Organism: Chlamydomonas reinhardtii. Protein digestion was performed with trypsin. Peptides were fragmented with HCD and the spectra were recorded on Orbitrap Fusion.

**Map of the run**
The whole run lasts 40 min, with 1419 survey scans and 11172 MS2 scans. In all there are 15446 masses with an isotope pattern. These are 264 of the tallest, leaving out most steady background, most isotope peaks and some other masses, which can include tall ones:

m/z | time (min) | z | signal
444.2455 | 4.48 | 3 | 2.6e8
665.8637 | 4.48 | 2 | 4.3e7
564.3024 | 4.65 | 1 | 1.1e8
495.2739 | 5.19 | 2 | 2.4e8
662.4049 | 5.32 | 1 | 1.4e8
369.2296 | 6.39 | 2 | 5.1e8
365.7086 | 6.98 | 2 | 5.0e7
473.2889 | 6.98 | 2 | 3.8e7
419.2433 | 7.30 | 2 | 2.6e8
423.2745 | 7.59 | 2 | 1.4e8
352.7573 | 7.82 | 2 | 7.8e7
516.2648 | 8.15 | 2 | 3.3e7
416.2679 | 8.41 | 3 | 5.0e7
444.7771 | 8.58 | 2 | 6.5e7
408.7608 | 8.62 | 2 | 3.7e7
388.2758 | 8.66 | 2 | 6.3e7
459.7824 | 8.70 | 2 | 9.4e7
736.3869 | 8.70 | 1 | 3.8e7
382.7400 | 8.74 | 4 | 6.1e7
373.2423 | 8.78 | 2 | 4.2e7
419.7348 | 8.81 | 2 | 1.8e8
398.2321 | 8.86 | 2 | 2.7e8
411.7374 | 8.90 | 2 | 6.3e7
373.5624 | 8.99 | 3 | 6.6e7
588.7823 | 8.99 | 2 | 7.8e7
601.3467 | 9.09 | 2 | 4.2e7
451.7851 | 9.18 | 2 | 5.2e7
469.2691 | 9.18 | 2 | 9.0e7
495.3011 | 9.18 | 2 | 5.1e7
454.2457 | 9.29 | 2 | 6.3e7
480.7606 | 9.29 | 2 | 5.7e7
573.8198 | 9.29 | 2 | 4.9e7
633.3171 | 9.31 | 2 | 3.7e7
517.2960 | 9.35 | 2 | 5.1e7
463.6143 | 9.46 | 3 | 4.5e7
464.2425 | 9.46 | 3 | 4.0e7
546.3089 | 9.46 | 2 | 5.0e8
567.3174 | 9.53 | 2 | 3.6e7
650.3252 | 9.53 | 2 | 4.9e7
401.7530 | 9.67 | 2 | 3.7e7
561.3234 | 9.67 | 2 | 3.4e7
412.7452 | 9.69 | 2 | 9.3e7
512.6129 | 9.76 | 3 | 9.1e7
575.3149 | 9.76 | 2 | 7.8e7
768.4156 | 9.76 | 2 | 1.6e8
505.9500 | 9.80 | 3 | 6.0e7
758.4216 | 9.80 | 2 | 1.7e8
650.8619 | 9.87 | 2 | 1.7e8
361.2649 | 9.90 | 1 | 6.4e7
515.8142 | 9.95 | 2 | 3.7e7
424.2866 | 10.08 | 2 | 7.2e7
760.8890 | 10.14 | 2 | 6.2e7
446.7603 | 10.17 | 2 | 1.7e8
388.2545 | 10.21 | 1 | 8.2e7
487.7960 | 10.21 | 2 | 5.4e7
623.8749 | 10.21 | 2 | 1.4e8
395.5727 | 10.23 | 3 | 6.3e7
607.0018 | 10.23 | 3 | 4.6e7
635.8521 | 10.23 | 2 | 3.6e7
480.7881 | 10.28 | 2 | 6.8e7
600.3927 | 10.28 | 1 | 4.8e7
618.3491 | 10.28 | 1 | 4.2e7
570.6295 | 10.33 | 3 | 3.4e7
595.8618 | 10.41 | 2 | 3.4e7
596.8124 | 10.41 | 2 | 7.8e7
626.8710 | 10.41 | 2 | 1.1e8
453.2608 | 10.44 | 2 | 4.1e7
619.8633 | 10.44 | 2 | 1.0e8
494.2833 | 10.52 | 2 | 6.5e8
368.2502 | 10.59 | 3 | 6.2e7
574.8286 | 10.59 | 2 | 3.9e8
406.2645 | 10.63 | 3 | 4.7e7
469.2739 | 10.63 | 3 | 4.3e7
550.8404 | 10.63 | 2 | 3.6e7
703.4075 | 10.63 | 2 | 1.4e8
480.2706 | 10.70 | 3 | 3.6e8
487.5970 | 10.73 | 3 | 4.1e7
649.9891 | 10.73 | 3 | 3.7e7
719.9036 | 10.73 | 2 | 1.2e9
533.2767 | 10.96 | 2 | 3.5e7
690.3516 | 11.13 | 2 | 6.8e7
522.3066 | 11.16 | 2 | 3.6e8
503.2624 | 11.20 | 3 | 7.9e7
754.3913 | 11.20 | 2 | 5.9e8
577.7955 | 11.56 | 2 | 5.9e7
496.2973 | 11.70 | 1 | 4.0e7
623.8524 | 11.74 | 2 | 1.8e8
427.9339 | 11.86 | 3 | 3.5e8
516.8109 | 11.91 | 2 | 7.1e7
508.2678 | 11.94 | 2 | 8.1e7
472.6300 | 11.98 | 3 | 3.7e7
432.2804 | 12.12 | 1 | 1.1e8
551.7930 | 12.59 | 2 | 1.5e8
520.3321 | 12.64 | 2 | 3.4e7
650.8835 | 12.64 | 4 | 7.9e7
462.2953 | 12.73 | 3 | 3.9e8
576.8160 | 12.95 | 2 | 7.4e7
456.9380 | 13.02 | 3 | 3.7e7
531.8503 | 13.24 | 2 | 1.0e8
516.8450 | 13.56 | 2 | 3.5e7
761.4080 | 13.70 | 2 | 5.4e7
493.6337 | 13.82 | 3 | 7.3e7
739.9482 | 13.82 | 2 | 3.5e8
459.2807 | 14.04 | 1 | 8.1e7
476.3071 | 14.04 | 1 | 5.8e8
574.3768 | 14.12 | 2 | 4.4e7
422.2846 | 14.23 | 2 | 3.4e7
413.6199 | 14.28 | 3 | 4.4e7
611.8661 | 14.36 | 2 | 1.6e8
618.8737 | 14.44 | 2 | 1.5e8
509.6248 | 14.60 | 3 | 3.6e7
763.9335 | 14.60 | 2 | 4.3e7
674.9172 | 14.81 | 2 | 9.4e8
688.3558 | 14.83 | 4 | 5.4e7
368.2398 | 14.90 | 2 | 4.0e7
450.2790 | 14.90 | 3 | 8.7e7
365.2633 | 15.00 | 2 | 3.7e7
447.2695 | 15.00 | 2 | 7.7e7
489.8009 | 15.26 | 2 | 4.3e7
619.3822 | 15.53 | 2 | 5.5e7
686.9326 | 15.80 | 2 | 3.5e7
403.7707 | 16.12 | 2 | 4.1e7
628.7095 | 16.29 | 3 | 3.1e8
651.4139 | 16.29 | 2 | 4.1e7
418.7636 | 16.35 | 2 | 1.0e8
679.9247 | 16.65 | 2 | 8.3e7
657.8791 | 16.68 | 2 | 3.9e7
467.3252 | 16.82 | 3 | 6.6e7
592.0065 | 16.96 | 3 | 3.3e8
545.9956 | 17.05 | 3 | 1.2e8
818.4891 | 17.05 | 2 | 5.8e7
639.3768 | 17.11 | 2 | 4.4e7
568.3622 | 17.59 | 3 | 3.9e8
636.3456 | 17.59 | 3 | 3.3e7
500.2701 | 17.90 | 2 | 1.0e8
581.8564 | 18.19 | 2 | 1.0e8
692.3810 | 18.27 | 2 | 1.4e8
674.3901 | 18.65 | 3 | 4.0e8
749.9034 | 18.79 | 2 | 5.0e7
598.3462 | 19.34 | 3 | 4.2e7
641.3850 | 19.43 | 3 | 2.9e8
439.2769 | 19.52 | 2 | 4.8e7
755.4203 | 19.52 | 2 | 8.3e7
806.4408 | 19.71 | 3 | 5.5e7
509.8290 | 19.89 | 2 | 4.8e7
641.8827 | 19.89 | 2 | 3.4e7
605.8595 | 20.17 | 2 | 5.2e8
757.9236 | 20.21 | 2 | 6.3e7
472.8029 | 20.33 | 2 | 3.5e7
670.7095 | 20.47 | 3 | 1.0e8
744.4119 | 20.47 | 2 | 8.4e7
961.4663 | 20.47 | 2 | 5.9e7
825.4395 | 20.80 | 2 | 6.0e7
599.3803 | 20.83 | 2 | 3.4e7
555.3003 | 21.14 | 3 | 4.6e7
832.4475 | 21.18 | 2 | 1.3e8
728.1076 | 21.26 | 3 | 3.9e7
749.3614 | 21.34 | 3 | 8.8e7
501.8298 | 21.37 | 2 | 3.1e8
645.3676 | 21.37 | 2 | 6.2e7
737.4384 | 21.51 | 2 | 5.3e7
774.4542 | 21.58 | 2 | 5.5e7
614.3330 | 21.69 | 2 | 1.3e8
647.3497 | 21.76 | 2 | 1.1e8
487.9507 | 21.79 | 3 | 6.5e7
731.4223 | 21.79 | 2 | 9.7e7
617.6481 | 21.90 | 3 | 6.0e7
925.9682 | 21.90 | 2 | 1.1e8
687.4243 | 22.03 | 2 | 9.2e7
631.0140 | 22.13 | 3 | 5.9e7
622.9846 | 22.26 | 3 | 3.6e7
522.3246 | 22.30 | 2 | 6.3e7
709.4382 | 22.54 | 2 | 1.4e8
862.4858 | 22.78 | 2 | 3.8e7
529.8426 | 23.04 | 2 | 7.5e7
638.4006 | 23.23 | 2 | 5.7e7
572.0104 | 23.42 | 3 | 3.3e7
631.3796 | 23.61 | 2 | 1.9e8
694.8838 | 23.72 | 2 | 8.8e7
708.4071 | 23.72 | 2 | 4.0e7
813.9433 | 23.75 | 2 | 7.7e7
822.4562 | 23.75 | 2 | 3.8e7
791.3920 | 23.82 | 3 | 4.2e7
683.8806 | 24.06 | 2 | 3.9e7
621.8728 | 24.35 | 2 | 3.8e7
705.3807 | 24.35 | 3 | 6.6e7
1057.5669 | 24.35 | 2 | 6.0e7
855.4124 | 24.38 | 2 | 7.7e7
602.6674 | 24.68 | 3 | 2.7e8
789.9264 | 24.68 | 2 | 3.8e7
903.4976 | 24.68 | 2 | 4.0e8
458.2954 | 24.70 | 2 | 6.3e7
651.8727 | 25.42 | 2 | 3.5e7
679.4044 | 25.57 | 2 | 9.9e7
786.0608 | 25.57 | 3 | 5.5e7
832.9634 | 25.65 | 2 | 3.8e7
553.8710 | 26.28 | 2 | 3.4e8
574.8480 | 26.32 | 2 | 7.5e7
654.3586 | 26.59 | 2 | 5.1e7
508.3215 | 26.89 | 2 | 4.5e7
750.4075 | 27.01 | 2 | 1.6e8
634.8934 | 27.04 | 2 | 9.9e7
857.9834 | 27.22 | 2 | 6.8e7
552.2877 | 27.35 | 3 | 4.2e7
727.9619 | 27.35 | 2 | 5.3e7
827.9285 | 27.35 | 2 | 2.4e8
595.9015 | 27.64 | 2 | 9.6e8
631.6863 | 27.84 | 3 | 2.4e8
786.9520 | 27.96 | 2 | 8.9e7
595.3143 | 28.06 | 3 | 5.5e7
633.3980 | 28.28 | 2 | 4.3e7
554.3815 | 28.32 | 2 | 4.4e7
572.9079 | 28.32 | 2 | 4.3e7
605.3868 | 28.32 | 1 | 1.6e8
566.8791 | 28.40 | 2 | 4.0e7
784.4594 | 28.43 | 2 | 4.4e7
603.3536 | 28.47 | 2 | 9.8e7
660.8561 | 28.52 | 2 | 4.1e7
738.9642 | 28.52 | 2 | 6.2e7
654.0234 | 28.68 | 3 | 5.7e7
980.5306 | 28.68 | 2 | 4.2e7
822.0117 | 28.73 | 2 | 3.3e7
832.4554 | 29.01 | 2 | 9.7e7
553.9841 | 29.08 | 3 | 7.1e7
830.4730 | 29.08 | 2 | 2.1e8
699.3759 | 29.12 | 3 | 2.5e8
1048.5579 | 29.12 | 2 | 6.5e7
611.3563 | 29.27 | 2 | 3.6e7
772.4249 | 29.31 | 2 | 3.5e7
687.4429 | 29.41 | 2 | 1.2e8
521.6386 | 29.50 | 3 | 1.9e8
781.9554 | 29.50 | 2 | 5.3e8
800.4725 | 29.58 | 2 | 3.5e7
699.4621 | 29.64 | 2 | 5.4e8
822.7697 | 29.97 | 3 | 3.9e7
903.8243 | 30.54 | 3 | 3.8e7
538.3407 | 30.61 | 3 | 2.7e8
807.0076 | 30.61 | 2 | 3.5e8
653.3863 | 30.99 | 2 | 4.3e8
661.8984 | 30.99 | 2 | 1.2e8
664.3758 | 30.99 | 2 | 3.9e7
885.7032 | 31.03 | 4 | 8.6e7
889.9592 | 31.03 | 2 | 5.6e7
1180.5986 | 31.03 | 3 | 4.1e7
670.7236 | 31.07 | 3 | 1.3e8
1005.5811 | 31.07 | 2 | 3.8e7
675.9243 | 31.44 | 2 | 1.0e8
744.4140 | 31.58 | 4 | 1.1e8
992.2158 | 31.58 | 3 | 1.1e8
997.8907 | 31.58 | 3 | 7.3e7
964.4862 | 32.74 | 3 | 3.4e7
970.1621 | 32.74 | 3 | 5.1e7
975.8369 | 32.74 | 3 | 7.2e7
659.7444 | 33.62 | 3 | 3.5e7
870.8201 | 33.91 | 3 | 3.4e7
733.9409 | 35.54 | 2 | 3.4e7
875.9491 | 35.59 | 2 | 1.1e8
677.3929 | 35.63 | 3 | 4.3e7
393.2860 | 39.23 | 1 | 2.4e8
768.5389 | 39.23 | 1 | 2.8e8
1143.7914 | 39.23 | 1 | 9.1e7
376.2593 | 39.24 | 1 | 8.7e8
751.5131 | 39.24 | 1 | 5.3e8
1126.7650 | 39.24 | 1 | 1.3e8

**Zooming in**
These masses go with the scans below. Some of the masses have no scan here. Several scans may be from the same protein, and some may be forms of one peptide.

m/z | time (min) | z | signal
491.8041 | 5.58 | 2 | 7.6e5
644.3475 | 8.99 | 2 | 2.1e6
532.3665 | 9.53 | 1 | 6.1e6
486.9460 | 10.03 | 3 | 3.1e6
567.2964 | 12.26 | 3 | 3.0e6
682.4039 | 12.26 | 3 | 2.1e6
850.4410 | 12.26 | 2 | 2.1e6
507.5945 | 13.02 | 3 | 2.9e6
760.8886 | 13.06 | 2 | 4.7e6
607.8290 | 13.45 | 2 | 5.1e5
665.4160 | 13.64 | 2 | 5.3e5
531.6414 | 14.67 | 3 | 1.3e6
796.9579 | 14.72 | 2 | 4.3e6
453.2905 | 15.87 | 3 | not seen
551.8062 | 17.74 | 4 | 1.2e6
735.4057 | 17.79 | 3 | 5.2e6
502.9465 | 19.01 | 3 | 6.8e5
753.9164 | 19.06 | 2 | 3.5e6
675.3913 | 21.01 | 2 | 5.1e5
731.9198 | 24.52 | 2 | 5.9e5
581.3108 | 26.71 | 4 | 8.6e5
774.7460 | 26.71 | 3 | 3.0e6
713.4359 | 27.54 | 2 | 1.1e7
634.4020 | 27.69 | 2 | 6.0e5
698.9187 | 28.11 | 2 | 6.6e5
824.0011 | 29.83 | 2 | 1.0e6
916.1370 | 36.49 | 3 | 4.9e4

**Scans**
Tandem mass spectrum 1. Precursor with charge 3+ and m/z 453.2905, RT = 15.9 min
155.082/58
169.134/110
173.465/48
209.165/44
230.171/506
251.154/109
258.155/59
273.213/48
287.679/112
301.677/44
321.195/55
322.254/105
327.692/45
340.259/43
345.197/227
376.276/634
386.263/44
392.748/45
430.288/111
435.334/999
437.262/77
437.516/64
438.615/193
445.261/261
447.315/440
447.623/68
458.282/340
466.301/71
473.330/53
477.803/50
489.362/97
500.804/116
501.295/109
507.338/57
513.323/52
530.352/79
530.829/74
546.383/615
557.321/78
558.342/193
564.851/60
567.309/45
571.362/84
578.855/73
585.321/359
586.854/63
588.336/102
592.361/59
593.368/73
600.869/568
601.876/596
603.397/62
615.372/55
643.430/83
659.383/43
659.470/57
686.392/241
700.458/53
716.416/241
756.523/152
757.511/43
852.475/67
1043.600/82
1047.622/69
What it could be:
  [+229.1629]-DRTPLGIK[+229.1629] (99%)
Protein: Bardet-Biedl syndrome 2 protein homolog (CHLRE_06g257250v5, A0A2K3DMF6)
Fragment ions: 230.171: whole tag, 251.154: b2²⁺, 301.677: b3²⁺, 345.197: b1, 376.276: y1, 489.362: y2, 501.295: b2, 507.338: y7²⁺, 546.383: y3, 585.321: b3-NH3, 659.470: y4, 756.523: y5, 852.475: b6-NH3

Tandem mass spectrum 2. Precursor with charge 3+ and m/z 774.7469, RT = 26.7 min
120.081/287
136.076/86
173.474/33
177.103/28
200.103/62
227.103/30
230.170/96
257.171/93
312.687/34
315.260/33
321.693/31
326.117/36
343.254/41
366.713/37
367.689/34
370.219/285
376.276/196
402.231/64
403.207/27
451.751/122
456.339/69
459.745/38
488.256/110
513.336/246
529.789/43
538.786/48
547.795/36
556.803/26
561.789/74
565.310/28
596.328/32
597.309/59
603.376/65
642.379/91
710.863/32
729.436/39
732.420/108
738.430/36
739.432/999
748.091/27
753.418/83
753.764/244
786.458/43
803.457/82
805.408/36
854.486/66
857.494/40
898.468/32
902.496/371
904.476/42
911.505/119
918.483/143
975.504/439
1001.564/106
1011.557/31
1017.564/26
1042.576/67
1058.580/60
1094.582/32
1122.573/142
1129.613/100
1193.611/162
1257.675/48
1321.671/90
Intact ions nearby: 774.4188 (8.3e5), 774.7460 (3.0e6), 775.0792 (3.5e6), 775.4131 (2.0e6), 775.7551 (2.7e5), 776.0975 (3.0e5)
What it could be:
  [+229.1629]-IIM[+15.9949]EADGFAQVYPEHK[+229.1629] (99%)
Protein: Plasma membrane ATPase (CHLRE_03g164600v5, A8IFK0)
Fragment ions: 120.081: imm. F, 136.076: imm. Y, 200.103: internal AQ, 227.103: internal PE, 230.170: whole tag, 257.171: y2²⁺, 312.687: y3-H2O²⁺, 315.260: a1, 321.693: y3²⁺, 343.254: b1, 370.219: y4²⁺, 376.276: y1, 451.751: y5²⁺, 456.339: b2, 513.336: y2, 556.803: y7-NH3²⁺, 565.310: y7²⁺, 603.376: b3, 642.379: y3, 732.420: b4, 739.432: y4, 753.418: p-CH4SO³⁺, 803.457: b5, 854.486: b6-CH4SO, 902.496: y5, 911.505: b7-CH4SO, 918.483: b6, 975.504: b7, 1001.564: y6, 1058.580: b8-CH4SO, 1094.582: a8, 1122.573: b8, 1129.613: y7, 1193.611: b9, 1257.675: b10-CH4SO, 1321.671: b10

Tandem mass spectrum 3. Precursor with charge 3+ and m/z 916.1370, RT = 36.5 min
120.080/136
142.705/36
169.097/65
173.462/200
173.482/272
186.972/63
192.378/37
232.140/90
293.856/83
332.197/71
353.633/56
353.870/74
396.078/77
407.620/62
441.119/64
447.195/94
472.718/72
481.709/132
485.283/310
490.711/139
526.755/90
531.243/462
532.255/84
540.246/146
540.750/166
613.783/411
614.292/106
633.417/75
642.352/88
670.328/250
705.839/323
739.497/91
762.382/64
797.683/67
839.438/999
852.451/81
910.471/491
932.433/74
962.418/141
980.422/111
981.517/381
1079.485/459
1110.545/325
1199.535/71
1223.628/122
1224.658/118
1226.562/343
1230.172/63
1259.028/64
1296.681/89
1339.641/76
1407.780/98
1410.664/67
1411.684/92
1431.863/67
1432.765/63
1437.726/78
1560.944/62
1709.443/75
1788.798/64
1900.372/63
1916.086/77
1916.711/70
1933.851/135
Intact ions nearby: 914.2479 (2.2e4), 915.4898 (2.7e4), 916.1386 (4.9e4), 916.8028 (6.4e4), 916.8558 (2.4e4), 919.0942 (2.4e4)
What it could be:
  [+229.1629]-ASGM[+15.9949]GEDSVFIALLEAAPQEPGVGR (99%)
Protein: PAS domain-containing protein (CHLRE_08g362100v5, A0A2K3DGM5)
Fragment ions: 120.080: imm. F, 169.097: internal AP, 232.140: y2, 332.197: internal FIA, 485.283: y5, 839.438: y8, 910.471: y9, 962.418: b8-H2O, 980.422: b8, 981.517: y10, 1079.485: b9, 1110.545: y11, 1223.628: y12, 1226.562: b10, 1339.641: b11, 1407.780: y14, 1410.664: b12

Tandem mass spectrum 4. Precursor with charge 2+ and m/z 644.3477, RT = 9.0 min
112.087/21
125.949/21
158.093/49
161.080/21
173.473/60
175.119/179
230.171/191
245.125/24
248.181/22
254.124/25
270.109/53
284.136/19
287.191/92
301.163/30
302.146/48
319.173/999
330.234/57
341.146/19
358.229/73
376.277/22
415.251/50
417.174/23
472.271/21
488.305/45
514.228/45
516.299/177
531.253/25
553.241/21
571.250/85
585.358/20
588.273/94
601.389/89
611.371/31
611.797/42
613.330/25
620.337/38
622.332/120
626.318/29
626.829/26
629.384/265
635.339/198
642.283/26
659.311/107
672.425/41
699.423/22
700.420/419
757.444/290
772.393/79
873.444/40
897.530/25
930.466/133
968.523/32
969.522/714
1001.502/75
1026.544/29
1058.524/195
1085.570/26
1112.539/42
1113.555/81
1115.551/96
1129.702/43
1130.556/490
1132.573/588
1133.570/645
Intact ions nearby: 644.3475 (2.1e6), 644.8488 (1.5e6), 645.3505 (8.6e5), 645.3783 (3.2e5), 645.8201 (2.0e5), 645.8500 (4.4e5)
What it could be:
  [+229.1629]-GAGTLAGPDGSR (99%)
Protein: NAD(P)H dehydrogenase (quinone) (CHLRE_10g456100v5, Q19VH5)
Fragment ions: 112.087: imm. R-NH3, 158.093: y1-NH3, 175.119: y1, 230.171: whole tag, 245.125: y2-NH3, 270.109: internal GPD, 287.191: b1, 301.163: y3-H2O, 302.146: y3-NH3, 319.173: y3, 330.234: a2, 341.146: internal AGPD, 358.229: b2, 415.251: b3, 417.174: y4-NH3, 488.305: a4, 514.228: y5-NH3, 516.299: b4, 531.253: y5, 571.250: y6-NH3, 588.273: y6, 601.389: a5, 611.371: b5-H2O, 629.384: b5, 635.339: p-H2O²⁺, 642.283: y7-NH3, 659.311: y7, 672.425: a6, 700.420: b6, 757.444: b7, 772.393: y8, 873.444: y9, 930.466: y10, 969.522: b9, 1001.502: y11, 1026.544: b10

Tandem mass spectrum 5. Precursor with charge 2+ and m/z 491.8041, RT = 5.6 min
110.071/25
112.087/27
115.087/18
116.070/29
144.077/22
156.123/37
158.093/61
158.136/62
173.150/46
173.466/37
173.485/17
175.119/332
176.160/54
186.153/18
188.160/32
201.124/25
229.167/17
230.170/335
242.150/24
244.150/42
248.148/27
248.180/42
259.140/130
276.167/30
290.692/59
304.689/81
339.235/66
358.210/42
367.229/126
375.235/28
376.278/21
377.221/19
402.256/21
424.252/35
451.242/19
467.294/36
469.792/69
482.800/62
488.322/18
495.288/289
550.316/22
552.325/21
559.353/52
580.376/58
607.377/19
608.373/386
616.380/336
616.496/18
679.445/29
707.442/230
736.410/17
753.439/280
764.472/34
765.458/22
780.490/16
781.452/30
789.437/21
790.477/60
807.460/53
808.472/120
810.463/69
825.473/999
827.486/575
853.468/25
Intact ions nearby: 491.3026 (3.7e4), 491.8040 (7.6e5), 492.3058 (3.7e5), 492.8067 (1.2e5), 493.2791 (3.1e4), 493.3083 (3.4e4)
What it could be:
  [+229.1629]-HGAIVTR (99%)
Protein: Plasma membrane ATPase (CHLRE_03g164600v5, A8IFK0)
Fragment ions: 110.071: imm. H, 112.087: imm. R-NH3, 158.093: y1-NH3, 175.119: y1, 201.124: internal VT, 230.170: whole tag, 242.150: internal GAI, 259.140: y2-NH3, 276.167: y2, 304.689: b4²⁺, 339.235: a1, 358.210: y3-NH3, 367.229: b1, 375.235: y3, 424.252: b2, 467.294: a3, 482.800: p-H2O²⁺, 488.322: y4, 495.288: b3, 559.353: y5, 580.376: a4, 608.373: b4, 616.380: y6, 679.445: a5, 707.442: b5, 790.477: b6-H2O

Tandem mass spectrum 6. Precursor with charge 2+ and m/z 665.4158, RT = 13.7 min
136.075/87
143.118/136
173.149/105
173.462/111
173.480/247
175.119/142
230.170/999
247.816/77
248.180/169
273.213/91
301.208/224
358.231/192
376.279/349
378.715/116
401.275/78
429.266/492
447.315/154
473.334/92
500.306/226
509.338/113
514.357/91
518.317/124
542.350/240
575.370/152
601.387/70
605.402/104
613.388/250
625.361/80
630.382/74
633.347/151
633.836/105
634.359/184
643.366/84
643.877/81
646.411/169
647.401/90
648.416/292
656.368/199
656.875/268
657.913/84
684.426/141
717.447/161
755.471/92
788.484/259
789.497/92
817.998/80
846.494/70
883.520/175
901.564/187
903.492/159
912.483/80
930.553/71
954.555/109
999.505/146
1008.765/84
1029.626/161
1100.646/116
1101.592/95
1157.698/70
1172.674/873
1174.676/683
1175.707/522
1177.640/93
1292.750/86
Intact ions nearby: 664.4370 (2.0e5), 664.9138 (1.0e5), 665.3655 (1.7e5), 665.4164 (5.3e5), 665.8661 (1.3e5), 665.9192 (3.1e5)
What it could be:
  [+229.1629]-AQLAAAQAK[+229.1629] (99%)
Protein: PB1 domain-containing protein (CHLRE_10g430501v5, A0A2K3D9U2)
Fragment ions: 230.170: whole tag, 273.213: a1, 301.208: b1, 376.279: y1, 401.275: a2, 429.266: b2, 447.315: y2, 514.357: a3, 542.350: b3, 575.370: y3, 613.388: b4, 646.411: y4, 684.426: b5, 717.447: y5, 788.484: y6, 883.520: b7, 901.564: y7, 954.555: b8, 1029.626: y8

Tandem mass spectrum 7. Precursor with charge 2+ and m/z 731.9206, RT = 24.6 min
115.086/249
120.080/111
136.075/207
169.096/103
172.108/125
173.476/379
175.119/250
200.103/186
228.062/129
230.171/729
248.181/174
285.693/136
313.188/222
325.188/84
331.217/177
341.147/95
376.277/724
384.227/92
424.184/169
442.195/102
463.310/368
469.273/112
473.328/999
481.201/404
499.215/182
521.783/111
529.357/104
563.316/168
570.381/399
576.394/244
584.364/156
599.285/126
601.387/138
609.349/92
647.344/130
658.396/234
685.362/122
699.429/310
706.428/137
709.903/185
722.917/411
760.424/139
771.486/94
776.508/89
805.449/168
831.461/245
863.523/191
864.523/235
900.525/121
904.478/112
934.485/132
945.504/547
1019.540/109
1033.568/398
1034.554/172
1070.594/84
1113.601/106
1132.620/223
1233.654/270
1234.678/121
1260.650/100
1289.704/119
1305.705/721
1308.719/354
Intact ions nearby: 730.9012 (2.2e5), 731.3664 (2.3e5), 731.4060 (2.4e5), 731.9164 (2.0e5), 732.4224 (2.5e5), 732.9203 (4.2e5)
What it could be:
  [+229.1629]-TVVELETSLSR (99%)
Protein: Uncharacterized protein (CHLRE_12g520300v5, A0A2K3D413)
Fragment ions: 175.119: y1, 230.171: whole tag, 331.217: b1, 529.357: b3, 563.316: y5, 658.396: b4, 722.917: p-H2O²⁺, 771.486: b5, 805.449: y7, 900.525: b6, 934.485: y8, 1033.568: y9, 1070.594: b8-H2O, 1132.620: y10

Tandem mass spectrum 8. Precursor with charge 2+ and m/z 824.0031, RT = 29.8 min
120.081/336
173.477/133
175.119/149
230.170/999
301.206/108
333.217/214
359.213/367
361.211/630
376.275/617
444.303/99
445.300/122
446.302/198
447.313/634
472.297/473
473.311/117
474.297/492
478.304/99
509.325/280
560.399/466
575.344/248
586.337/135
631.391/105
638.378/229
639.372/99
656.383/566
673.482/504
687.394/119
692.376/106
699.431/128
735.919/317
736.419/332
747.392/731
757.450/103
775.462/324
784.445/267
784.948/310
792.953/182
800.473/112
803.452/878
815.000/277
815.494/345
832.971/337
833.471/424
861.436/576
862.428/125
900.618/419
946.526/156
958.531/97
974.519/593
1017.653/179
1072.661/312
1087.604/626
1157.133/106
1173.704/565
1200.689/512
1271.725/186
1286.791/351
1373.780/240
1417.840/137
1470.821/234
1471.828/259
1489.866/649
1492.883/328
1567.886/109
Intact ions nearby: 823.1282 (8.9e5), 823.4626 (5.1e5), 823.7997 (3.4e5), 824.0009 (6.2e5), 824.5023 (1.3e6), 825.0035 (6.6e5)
What it could be:
  [+229.1629]-MITGDNILIAK[+229.1629] (99%)
Protein: Plasma membrane ATPase (CHLRE_03g164600v5, A8IFK0)
Fragment ions: 230.170: whole tag, 333.217: a1, 361.211: b1, 376.275: y1, 446.302: a2, 447.313: y2, 474.297: b2, 560.399: y3, 575.344: b3, 673.482: y4, 747.392: b5, 815.000: p-H2O²⁺, 815.494: p-NH3²⁺, 861.436: b6, 900.618: y6, 946.526: a7, 974.519: b7, 1072.661: y8, 1087.604: b8, 1173.704: y9, 1200.689: b9, 1271.725: b10, 1286.791: y10

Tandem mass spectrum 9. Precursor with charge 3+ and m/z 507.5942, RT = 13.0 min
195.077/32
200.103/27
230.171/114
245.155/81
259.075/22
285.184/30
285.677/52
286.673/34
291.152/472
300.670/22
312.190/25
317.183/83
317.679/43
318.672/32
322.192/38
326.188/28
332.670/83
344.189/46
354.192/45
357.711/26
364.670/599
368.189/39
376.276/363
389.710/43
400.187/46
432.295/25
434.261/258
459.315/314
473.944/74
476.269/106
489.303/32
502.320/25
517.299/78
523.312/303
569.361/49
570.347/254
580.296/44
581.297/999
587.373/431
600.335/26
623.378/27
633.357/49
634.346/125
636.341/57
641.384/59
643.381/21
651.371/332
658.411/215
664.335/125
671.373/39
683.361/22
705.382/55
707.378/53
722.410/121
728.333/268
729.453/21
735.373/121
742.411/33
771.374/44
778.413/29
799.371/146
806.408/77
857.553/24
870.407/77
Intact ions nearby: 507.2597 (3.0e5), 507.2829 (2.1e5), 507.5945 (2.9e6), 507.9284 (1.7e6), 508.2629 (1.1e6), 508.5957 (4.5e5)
What it could be:
  [+229.1629]-FGMM[+31.9898]AAQM[+15.9949]K[+229.1629] (50%)
  [+229.1629]-FGM[+31.9898]MAAQM[+15.9949]K[+229.1629] (40%)
Protein: NAD(P)H dehydrogenase (quinone) (CHLRE_10g456100v5, Q19VH5)
Fragment ions for the first candidate: 230.171: whole tag, 317.679: y3-NH3²⁺, 326.188: y3²⁺, 376.276: y1, 434.261: b2, 459.315: y2-CH4SO, 523.312: y2, 587.373: y3-CH4SO, 633.357: y3-H2O, 634.346: y3-NH3, 651.371: y3, 658.411: y4-CH4SO, 705.382: y4-NH3, 722.410: y4, 728.333: b4, 729.453: y5-CH4SO, 771.374: a5, 799.371: b5, 870.407: b6

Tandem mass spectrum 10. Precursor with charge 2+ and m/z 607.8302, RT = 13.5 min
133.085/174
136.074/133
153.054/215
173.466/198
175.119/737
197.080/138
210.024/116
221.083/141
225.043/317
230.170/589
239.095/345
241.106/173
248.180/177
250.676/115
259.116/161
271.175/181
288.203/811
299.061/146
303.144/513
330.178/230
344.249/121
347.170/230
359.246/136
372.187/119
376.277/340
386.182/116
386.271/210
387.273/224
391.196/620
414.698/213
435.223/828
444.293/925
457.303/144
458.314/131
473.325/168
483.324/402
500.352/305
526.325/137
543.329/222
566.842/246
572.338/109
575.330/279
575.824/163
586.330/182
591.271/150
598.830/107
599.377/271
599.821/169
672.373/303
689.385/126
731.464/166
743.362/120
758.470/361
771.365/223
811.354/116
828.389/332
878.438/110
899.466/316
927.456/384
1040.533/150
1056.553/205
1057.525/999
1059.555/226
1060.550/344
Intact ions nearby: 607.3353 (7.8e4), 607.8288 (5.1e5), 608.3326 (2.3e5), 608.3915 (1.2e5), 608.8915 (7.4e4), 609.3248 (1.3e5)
What it could be:
  [+229.1629]-RAC[+47.9847]YGVLR (90%)
Protein: 40S ribosomal protein S3 (CHLRE_02g102250v5, A0A2K3E2C7)
Fragment ions: 136.074: imm. Y, 175.119: y1, 230.170: whole tag, 271.175: y2-NH3, 288.203: y2, 386.182: b4²⁺, 386.271: b1, 387.273: y3, 414.698: b5²⁺, 444.293: y4, 457.303: b2, 591.271: b3-NH3, 598.830: p-H2O²⁺, 771.365: b4, 811.354: b5-NH3, 828.389: b5, 899.466: a6, 927.456: b6, 1040.533: b7

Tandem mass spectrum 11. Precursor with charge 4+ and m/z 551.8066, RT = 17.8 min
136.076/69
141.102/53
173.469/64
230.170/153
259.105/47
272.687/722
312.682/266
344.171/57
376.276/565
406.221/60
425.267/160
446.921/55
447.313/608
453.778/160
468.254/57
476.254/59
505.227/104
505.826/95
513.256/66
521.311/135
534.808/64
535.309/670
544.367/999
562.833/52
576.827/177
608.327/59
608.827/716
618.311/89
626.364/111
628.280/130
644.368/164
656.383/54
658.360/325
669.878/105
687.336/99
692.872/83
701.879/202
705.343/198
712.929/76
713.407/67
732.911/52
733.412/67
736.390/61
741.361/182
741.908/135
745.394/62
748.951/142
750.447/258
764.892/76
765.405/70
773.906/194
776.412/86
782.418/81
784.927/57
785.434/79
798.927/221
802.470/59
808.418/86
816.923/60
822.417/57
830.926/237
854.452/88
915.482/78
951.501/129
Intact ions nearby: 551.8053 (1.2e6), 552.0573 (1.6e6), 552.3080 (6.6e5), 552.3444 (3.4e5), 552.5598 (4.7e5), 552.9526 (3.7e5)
What it could be:
  [+229.1629]-FK[+229.1629]DGYM[+15.9949]VSSGNPAK[+229.1629] (99%)
Protein: 40S ribosomal protein S3 (CHLRE_02g102250v5, A0A2K3E2C7)
Fragment ions: 136.076: imm. Y, 230.170: whole tag, 259.105: internal SGN, 272.687: y3²⁺, 376.276: y1, 425.267: b3²⁺, 447.313: y2, 453.778: b4²⁺, 535.309: b5²⁺, 544.367: y3, 608.827: b6²⁺, 658.360: b7²⁺, 692.872: b8-H2O²⁺, 701.879: b8²⁺, 736.390: b9-H2O²⁺, 745.394: b9²⁺, 764.892: b10-H2O²⁺, 773.906: b10²⁺, 785.434: y6-NH3, 802.470: y6, 822.417: b11-NH3²⁺, 830.926: b11²⁺

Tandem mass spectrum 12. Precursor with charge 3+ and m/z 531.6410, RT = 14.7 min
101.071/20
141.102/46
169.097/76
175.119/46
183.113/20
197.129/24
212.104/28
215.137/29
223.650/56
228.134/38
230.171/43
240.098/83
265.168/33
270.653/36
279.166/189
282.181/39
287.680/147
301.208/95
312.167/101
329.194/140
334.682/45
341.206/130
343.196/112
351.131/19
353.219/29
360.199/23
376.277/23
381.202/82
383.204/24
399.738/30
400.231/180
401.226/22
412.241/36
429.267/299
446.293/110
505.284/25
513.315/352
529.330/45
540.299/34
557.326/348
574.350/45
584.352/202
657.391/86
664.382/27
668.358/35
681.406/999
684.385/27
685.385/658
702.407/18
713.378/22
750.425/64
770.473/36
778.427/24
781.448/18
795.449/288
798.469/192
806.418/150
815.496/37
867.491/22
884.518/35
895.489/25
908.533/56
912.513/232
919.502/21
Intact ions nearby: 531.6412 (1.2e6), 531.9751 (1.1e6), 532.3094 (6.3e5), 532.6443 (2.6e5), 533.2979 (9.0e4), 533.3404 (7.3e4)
What it could be:
  [+229.1629]-AQQQLNPALAPGR (99%)
Protein: PAS domain-containing protein (CHLRE_08g362100v5, A0A2K3DGM5)
Fragment ions: 101.071: imm. Q, 141.102: internal PA-CO, 169.097: internal PA, 175.119: y1, 212.104: internal NP, 228.134: internal LN, 230.171: whole tag, 282.181: internal PAL, 301.208: b1, 312.167: y3-NH3, 329.194: y3, 341.206: y7²⁺, 353.219: internal PALA, 383.204: y4-NH3, 400.231: y4, 412.241: b2-NH3, 429.267: b2, 513.315: y5, 529.330: a3, 540.299: b3-NH3, 557.326: b3, 584.352: y6, 657.391: a4, 664.382: y7-NH3, 668.358: b4-NH3, 681.406: y7, 685.385: b4, 770.473: a5, 778.427: y8-NH3, 781.448: b5-NH3, 795.449: y8, 798.469: b5, 884.518: a6, 895.489: b6-NH3, 908.533: y9, 912.513: b6

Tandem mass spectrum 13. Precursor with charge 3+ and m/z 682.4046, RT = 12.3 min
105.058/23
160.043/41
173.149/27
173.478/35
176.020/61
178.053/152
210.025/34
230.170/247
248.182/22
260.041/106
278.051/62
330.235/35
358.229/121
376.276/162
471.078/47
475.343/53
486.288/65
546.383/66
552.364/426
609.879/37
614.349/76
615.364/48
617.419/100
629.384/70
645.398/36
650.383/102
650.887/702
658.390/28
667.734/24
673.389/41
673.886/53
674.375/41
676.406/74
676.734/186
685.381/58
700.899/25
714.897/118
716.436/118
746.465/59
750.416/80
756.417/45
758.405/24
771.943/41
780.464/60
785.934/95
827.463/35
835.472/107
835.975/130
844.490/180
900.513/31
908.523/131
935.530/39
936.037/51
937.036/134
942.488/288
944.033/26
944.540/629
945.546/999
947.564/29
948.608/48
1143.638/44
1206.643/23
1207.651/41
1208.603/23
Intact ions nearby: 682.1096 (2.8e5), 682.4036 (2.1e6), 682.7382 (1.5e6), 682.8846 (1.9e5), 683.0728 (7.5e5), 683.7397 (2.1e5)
What it could be:
  [+229.1629]-QQQAAADK[+229.1629]EAAVK[+229.1629] (99%)
Protein: PAS domain-containing protein (CHLRE_08g362100v5, A0A2K3DGM5)
Fragment ions: 230.170: whole tag, 330.235: a1, 358.229: b1, 376.276: y1, 475.343: y2, 486.288: b2, 546.383: y3, 552.364: y6²⁺, 609.879: y7²⁺, 614.349: b3, 615.364: internal AADK[+229.1629], 617.419: y4, 629.384: internal K[+229.1629]EAA, 645.398: y8²⁺, 650.383: b8²⁺, 676.406: p-H2O³⁺, 676.734: p-NH3³⁺, 685.381: b4, 714.897: b9²⁺, 716.436: y10²⁺, 746.465: y5, 750.416: b10²⁺, 756.417: b5, 771.943: y11-NH3²⁺, 780.464: y11²⁺, 785.934: b11²⁺, 827.463: b6, 835.472: b12²⁺, 835.975: y12-NH3²⁺, 844.490: y12²⁺, 942.488: b7

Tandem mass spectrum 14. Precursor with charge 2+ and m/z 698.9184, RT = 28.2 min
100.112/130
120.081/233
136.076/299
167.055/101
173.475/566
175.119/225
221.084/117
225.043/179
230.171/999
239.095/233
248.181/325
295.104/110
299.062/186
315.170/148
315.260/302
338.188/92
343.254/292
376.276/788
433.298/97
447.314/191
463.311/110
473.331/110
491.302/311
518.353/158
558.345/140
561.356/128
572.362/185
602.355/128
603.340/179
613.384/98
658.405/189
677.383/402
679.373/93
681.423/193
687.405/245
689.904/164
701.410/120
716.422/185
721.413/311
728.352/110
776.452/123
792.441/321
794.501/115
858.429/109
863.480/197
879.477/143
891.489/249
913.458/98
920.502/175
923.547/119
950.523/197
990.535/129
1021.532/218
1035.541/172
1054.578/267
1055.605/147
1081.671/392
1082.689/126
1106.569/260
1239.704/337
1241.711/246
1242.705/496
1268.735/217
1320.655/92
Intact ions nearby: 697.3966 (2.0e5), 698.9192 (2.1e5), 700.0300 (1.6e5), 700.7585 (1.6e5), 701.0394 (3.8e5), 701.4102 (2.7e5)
What it could be:
  [+229.1629]-IMELYAAK[+229.1629] (99%)
Protein: Transaldolase (CHLRE_01g032650v5, A0A2K3E6V1)
Fragment ions: 136.076: imm. Y, 230.171: whole tag, 315.260: a1, 343.254: b1, 376.276: y1, 447.314: y2, 518.353: y3, 603.340: b3, 681.423: y4, 689.904: p-H2O²⁺, 716.422: b4, 794.501: y5, 879.477: b5, 923.547: y6, 950.523: b6, 1054.578: y7
Probably mixed in: [+229.1629]-LGASYAAGDAVDVWDK[+229.1629] (3+, m/z 699.37): 491.302: y2, 558.345: b4, 677.383: y3, 721.413: b5, 776.452: y4, 863.480: b7, 920.502: b8, 1106.569: b10

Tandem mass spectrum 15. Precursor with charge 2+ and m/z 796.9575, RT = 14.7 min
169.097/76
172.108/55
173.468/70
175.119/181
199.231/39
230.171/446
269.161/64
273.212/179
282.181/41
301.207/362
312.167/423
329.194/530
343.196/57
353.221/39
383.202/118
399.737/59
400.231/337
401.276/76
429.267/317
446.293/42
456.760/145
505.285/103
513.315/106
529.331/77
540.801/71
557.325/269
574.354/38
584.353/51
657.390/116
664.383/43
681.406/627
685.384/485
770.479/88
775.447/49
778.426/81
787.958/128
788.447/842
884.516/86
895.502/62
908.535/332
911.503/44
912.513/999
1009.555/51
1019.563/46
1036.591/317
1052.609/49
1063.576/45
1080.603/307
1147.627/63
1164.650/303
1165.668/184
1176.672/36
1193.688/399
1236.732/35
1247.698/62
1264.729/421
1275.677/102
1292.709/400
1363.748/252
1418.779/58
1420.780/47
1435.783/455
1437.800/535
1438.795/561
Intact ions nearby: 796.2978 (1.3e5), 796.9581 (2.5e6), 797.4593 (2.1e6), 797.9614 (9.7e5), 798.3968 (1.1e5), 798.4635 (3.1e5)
The same neutral mass as scan 12, in a different charge state and at about the same time. Shared peaks include scan 12's b6, y1, y3, y4, y5, y6, y7 and y9.
What it could be:
  [+229.1629]-AQQQLNPALAPGR (99%)
Protein: PAS domain-containing protein (CHLRE_08g362100v5, A0A2K3DGM5)
Fragment ions: 169.097: internal PA, 175.119: y1, 230.171: whole tag, 273.212: a1, 282.181: internal PAL, 301.207: b1, 312.167: y3-NH3, 329.194: y3, 353.221: internal PALA, 383.202: y4-NH3, 400.231: y4, 401.276: a2, 429.267: b2, 513.315: y5, 529.331: a3, 557.325: b3, 584.353: y6, 657.390: a4, 664.383: y7-NH3, 681.406: y7, 685.384: b4, 778.426: y8-NH3, 787.958: p-H2O²⁺, 788.447: p-NH3²⁺, 884.516: a6, 908.535: y9, 912.513: b6, 1019.563: y10-NH3, 1036.591: y10, 1052.609: a8, 1063.576: b8-NH3, 1080.603: b8, 1147.627: y11-NH3, 1164.650: y11, 1193.688: b9, 1236.732: a10, 1247.698: b10-NH3, 1264.729: b10, 1275.677: y12-NH3, 1292.709: y12

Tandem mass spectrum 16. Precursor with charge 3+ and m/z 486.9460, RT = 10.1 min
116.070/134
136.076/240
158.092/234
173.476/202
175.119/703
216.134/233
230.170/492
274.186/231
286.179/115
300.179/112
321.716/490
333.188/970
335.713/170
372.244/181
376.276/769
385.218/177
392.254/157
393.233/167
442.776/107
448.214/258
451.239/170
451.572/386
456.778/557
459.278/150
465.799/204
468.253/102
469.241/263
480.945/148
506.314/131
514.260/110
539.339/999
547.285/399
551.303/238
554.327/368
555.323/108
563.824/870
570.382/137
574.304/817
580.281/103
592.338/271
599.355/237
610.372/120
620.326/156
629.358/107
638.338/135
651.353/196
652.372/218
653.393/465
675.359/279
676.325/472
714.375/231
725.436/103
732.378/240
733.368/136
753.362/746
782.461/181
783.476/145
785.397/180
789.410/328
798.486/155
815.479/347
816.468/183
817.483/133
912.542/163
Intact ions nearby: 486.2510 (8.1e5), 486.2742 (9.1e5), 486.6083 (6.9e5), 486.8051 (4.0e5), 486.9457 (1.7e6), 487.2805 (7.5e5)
What it could be:
  [+229.1629]-RGQVLEVDGTR (99%)
Protein: Vacuolar proton pump subunit B (CHLRE_02g076350v5, A8IA45)
Fragment ions: 158.092: y1-NH3, 175.119: y1, 230.170: whole tag, 286.179: b3²⁺, 333.188: y3, 335.713: b4²⁺, 392.254: b5²⁺, 448.214: y4, 456.778: b6²⁺, 480.945: p-H2O³⁺, 506.314: b7²⁺, 547.285: y5, 554.327: b3-NH3, 563.824: b8²⁺, 592.338: b9²⁺, 653.393: b4-NH3, 676.325: y6, 789.410: y7, 912.542: b6

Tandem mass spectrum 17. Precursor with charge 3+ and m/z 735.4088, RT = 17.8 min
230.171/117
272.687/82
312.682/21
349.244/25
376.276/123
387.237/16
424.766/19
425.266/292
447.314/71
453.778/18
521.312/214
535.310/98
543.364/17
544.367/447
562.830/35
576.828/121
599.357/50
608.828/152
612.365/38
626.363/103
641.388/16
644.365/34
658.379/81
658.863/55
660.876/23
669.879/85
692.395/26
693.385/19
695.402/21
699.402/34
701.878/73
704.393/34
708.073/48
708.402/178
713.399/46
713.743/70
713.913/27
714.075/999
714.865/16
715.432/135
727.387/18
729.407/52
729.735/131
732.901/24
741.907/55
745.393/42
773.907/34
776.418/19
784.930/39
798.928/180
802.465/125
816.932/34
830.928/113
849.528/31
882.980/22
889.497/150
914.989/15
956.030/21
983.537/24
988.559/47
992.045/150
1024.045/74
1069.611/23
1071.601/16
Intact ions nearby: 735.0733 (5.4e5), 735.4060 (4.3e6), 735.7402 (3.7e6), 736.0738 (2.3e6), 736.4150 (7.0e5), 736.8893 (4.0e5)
Same neutral mass as scan 11, in a different charge state and at about the same time. Shared peaks include that scan's b9²⁺, b10²⁺, b11²⁺, y1, y2, y3, y3²⁺ and y6.
What it could be:
  [+229.1629]-FK[+229.1629]DGYM[+15.9949]VSSGNPAK[+229.1629] (99%)
Protein: 40S ribosomal protein S3 (CHLRE_02g102250v5, A0A2K3E2C7)
Fragment ions: 230.171: whole tag, 272.687: y3²⁺, 349.244: a1, 376.276: y1, 425.266: b3²⁺, 447.314: y2, 453.778: b4²⁺, 535.310: b5²⁺, 544.367: y3, 608.828: b6²⁺, 641.388: y4-NH3, 701.878: b8²⁺, 714.075: p-CH4SO³⁺, 715.432: y5, 729.407: p-H2O³⁺, 729.735: p-NH3³⁺, 745.393: b9²⁺, 773.907: b10²⁺, 802.465: y6, 830.928: b11²⁺, 849.528: b3, 889.497: y7, 988.559: y8, 1069.611: b5, 1071.601: y9-CH4SO

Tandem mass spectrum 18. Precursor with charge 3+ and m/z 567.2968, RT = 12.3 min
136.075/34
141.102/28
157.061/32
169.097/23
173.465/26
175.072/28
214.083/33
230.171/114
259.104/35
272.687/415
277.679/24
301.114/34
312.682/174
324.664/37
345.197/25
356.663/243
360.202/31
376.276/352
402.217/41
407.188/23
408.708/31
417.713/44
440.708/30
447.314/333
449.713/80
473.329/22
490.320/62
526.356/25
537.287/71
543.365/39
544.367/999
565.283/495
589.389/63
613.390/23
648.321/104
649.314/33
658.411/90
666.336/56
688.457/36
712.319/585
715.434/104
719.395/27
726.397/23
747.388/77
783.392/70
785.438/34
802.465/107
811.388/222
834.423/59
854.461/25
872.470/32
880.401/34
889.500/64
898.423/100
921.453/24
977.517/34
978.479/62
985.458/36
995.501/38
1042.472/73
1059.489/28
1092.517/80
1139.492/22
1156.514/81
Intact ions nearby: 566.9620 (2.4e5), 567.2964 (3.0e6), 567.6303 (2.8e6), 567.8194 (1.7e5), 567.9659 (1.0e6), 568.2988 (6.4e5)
Compared with scan 11, this peptide measures about 504.33 Da lighter. The peaks in common include that scan's y1, y2, y3, y3²⁺ and y6.
What it could be:
  [+229.1629]-DGYM[+15.9949]VSSGNPAK[+229.1629] (99%)
Protein: 40S ribosomal protein S3 (CHLRE_02g102250v5, A0A2K3E2C7)
Fragment ions: 136.075: imm. Y, 141.102: internal PA-CO, 157.061: internal SS-H2O, 169.097: internal PA, 175.072: internal SS, 230.171: whole tag, 259.104: internal SGN, 272.687: y3²⁺, 345.197: b1, 376.276: y1, 402.217: b2, 447.314: y2, 526.356: y3-H2O, 537.287: a3, 544.367: y3, 565.283: b3, 648.321: b4-CH4SO, 658.411: y4, 712.319: b4, 715.434: y5, 747.388: b5-CH4SO, 783.392: a5, 785.438: y6-NH3, 802.465: y6, 811.388: b5, 834.423: b6-CH4SO, 872.470: y7-NH3, 880.401: b6-H2O, 889.500: y7, 898.423: b6, 921.453: b7-CH4SO, 978.479: b8-CH4SO, 985.458: b7, 1042.472: b8, 1092.517: b9-CH4SO, 1139.492: b9-NH3, 1156.514: b9

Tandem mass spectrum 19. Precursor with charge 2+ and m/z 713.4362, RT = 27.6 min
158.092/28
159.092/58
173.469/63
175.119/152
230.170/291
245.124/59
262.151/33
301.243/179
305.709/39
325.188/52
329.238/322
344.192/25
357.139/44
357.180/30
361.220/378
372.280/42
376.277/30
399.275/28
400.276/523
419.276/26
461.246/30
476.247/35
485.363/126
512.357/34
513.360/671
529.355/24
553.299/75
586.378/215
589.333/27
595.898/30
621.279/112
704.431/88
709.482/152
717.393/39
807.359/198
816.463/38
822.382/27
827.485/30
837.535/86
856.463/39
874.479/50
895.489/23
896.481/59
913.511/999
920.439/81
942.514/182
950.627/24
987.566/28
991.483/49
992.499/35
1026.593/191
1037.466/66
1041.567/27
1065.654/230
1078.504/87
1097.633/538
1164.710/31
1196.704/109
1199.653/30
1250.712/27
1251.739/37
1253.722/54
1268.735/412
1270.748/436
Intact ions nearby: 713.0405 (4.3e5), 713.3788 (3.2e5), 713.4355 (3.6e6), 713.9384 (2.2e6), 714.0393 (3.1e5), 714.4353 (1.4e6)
What it could be:
  [+229.1629]-VAIPVQLDVSR (99%)
Protein: PAS domain-containing protein (CHLRE_08g362100v5, A0A2K3DGM5)
Fragment ions: 158.092: y1-NH3, 175.119: y1, 230.170: whole tag, 245.124: y2-NH3, 262.151: y2, 301.243: a1, 325.188: internal PVQ, 329.238: b1, 344.192: y3-NH3, 357.180: internal QLD, 361.220: y3, 372.280: a2, 400.276: b2, 476.247: y4, 485.363: a3, 513.360: b3, 553.299: internal PVQLD, 589.333: y5, 704.431: p-H2O²⁺, 709.482: b5, 717.393: y6, 816.463: y7, 837.535: b6, 895.489: y8-H2O, 896.481: y8-NH3, 913.511: y8, 950.627: b7, 1026.593: y9, 1065.654: b8, 1097.633: y10, 1164.710: b9, 1251.739: b10

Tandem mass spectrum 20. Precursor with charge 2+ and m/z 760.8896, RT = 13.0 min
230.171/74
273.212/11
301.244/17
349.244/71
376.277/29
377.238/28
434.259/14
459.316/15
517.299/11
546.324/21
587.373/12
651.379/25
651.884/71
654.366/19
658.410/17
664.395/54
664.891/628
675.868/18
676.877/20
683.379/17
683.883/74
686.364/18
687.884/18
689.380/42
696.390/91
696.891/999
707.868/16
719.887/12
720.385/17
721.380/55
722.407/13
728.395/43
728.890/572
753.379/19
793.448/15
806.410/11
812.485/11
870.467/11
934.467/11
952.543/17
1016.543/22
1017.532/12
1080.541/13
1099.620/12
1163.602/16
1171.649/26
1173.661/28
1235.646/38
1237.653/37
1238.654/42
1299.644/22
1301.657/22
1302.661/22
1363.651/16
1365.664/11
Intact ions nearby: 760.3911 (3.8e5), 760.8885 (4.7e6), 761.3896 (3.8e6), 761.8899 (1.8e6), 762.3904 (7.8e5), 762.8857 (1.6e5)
What it could be:
  [+229.1629]-FGMM[+31.9898]AAQM[+15.9949]K[+229.1629] (20%)
  [+229.1629]-FGM[+31.9898]MAAQM[+15.9949]K[+229.1629] (20%)
Protein: NAD(P)H dehydrogenase (quinone) (CHLRE_10g456100v5, Q19VH5), if the peptide is right
Fragment ions for the first candidate: 230.171: whole tag, 349.244: a1, 376.277: y1, 377.238: b1, 434.259: b2, 459.316: y2-CH4SO, 587.373: y3-CH4SO, 651.379: y3, 658.410: y4-CH4SO, 722.407: y4, 728.890: p-CH4SO²⁺, 793.448: y5, 1080.541: y8-CH4SO

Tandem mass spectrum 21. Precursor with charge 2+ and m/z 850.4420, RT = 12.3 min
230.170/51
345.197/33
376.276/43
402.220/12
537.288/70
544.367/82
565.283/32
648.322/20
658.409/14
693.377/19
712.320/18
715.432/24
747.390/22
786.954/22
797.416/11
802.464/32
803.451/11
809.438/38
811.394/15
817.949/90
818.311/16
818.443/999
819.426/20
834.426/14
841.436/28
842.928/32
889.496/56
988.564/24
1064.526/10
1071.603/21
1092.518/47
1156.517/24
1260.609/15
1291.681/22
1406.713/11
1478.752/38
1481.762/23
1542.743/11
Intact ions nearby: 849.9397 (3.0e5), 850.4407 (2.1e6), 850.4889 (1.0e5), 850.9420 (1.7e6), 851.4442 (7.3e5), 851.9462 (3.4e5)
Same neutral mass as scan 18, at another charge and at about the same time. The peaks in common include that scan's b5, b9, y1, y3, y4, y5, y6 and y7.
What it could be:
  [+229.1629]-DGYM[+15.9949]VSSGNPAK[+229.1629] (99%)
Protein: 40S ribosomal protein S3 (CHLRE_02g102250v5, A0A2K3E2C7)
Fragment ions: 230.170: whole tag, 345.197: b1, 376.276: y1, 402.220: b2, 537.288: a3, 544.367: y3, 565.283: b3, 648.322: b4-CH4SO, 658.409: y4, 712.320: b4, 715.432: y5, 747.390: b5-CH4SO, 802.464: y6, 811.394: b5, 818.443: p-CH4SO²⁺, 834.426: b6-CH4SO, 841.436: p-H2O²⁺, 889.496: y7, 988.564: y8, 1071.603: y9-CH4SO, 1092.518: b9-CH4SO, 1156.517: b9, 1260.609: b11-CH4SO, 1291.681: y11-CH4SO

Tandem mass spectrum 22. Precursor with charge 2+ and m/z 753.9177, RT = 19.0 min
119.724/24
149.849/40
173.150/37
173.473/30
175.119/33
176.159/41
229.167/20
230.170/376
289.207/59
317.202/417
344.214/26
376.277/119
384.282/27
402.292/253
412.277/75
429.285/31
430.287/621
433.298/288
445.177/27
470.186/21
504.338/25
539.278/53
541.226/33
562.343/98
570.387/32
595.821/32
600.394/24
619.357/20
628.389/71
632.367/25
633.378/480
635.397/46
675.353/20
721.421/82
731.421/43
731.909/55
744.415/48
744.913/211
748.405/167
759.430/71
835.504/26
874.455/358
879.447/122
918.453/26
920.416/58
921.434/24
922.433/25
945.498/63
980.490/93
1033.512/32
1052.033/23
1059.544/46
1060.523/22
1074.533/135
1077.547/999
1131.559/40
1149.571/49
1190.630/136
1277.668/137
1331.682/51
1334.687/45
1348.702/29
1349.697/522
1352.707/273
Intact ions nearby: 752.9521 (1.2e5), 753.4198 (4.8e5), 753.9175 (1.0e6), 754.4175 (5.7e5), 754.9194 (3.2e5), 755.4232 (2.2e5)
What it could be:
  [+229.1629]-SLPTMDAEGK[+229.1629] (99%)
Protein: Plasma membrane ATPase (CHLRE_03g164600v5, A8IFK0)
Fragment ions: 230.170: whole tag, 289.207: a1, 317.202: b1, 376.277: y1, 402.292: a2, 412.277: b2-H2O, 430.287: b2, 433.298: y2, 445.177: internal PTMD, 539.278: y8²⁺, 562.343: y3, 595.821: y9²⁺, 600.394: a4, 628.389: b4, 633.378: y4, 744.913: p-H2O²⁺, 748.405: y5, 759.430: b5, 874.455: b6, 879.447: y6, 945.498: b7, 980.490: y7, 1059.544: y8-H2O, 1060.523: y8-NH3, 1074.533: b8, 1077.547: y8, 1131.559: b9, 1190.630: y9

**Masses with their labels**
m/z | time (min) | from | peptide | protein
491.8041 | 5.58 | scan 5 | [+229.1629]-HGAIVTR | Plasma membrane ATPase (A8IFK0)
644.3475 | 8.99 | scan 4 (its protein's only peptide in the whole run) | [+229.1629]-GAGTLAGPDGSR | NAD(P)H dehydrogenase (quinone) (Q19VH5) (rests on one peptide)
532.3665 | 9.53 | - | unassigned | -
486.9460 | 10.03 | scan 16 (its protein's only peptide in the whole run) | [+229.1629]-RGQVLEVDGTR | Vacuolar proton pump subunit B (A8IA45) (rests on one peptide)
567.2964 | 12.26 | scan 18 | [+229.1629]-DGYM[+15.9949]VSSGNPAK[+229.1629] | 40S ribosomal protein S3 (A0A2K3E2C7)
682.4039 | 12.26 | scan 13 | [+229.1629]-QQQAAADK[+229.1629]EAAVK[+229.1629] | PAS domain-containing protein (A0A2K3DGM5)
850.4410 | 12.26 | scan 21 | [+229.1629]-DGYM[+15.9949]VSSGNPAK[+229.1629] | 40S ribosomal protein S3 (A0A2K3E2C7)
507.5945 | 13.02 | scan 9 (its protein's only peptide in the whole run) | [+229.1629]-FGMM[+31.9898]AAQM[+15.9949]K[+229.1629] (site uncertain) | NAD(P)H dehydrogenase (quinone) (Q19VH5) (rests on one peptide)
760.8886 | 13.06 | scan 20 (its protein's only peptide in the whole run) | [+229.1629]-FGMM[+31.9898]AAQM[+15.9949]K[+229.1629] (only a guess) | NAD(P)H dehydrogenase (quinone) (Q19VH5), if the peptide is right (rests on one peptide)
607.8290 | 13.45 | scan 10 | [+229.1629]-RAC[+47.9847]YGVLR | 40S ribosomal protein S3 (A0A2K3E2C7)
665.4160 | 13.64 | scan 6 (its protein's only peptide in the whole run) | [+229.1629]-AQLAAAQAK[+229.1629] | PB1 domain-containing protein (A0A2K3D9U2) (rests on one peptide)
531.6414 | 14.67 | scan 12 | [+229.1629]-AQQQLNPALAPGR | PAS domain-containing protein (A0A2K3DGM5)
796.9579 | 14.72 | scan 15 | [+229.1629]-AQQQLNPALAPGR | PAS domain-containing protein (A0A2K3DGM5)
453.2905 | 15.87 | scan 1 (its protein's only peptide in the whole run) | [+229.1629]-DRTPLGIK[+229.1629] | Bardet-Biedl syndrome 2 protein homolog (A0A2K3DMF6) (rests on one peptide)
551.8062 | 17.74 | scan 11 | [+229.1629]-FK[+229.1629]DGYM[+15.9949]VSSGNPAK[+229.1629] | 40S ribosomal protein S3 (A0A2K3E2C7)
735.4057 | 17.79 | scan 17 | [+229.1629]-FK[+229.1629]DGYM[+15.9949]VSSGNPAK[+229.1629] | 40S ribosomal protein S3 (A0A2K3E2C7)
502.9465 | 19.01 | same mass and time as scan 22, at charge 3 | [+229.1629]-SLPTMDAEGK[+229.1629] | Plasma membrane ATPase (A8IFK0)
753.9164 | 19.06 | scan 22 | [+229.1629]-SLPTMDAEGK[+229.1629] | Plasma membrane ATPase (A8IFK0)
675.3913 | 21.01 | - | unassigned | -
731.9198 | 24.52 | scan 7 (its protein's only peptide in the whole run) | [+229.1629]-TVVELETSLSR | Uncharacterized protein (A0A2K3D413) (rests on one peptide)
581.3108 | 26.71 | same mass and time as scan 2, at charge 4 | [+229.1629]-IIM[+15.9949]EADGFAQVYPEHK[+229.1629] | Plasma membrane ATPase (A8IFK0)
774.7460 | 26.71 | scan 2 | [+229.1629]-IIM[+15.9949]EADGFAQVYPEHK[+229.1629] | Plasma membrane ATPase (A8IFK0)
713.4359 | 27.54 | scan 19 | [+229.1629]-VAIPVQLDVSR | PAS domain-containing protein (A0A2K3DGM5)
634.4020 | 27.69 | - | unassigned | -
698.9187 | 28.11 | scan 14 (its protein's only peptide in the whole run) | [+229.1629]-IMELYAAK[+229.1629] | Transaldolase (A0A2K3E6V1) (rests on one peptide)
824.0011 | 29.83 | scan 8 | [+229.1629]-MITGDNILIAK[+229.1629] | Plasma membrane ATPase (A8IFK0)
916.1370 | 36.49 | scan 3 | [+229.1629]-ASGM[+15.9949]GEDSVFIALLEAAPQEPGVGR | PAS domain-containing protein (A0A2K3DGM5)

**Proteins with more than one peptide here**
- Scans 2, 5, 8 and 22: 4 peptides of Plasma membrane ATPase (CHLRE_03g164600v5, A8IFK0). These scans cover residues 298-304, 495-505, 522-531 and 543-558 of its 1081 residues.
- Scans 3, 12, 13, 15 and 19: 4 peptides of PAS domain-containing protein (CHLRE_08g362100v5, A0A2K3DGM5). These scans cover residues 686-721, 1384-1396 and 1484-1496 of its 2848 residues.
- Scans 4 and 9: 2 peptides of NAD(P)H dehydrogenase (quinone) (CHLRE_10g456100v5, Q19VH5). These scans cover residues 81-89 and 164-175 of its 201 residues. Scan 20 may belong here too.
- Scans 10, 11, 17, 18 and 21: 3 peptides of 40S ribosomal protein S3 (CHLRE_02g102250v5, A0A2K3E2C7). These scans cover residues 74-81 and 109-122 of its 187 residues.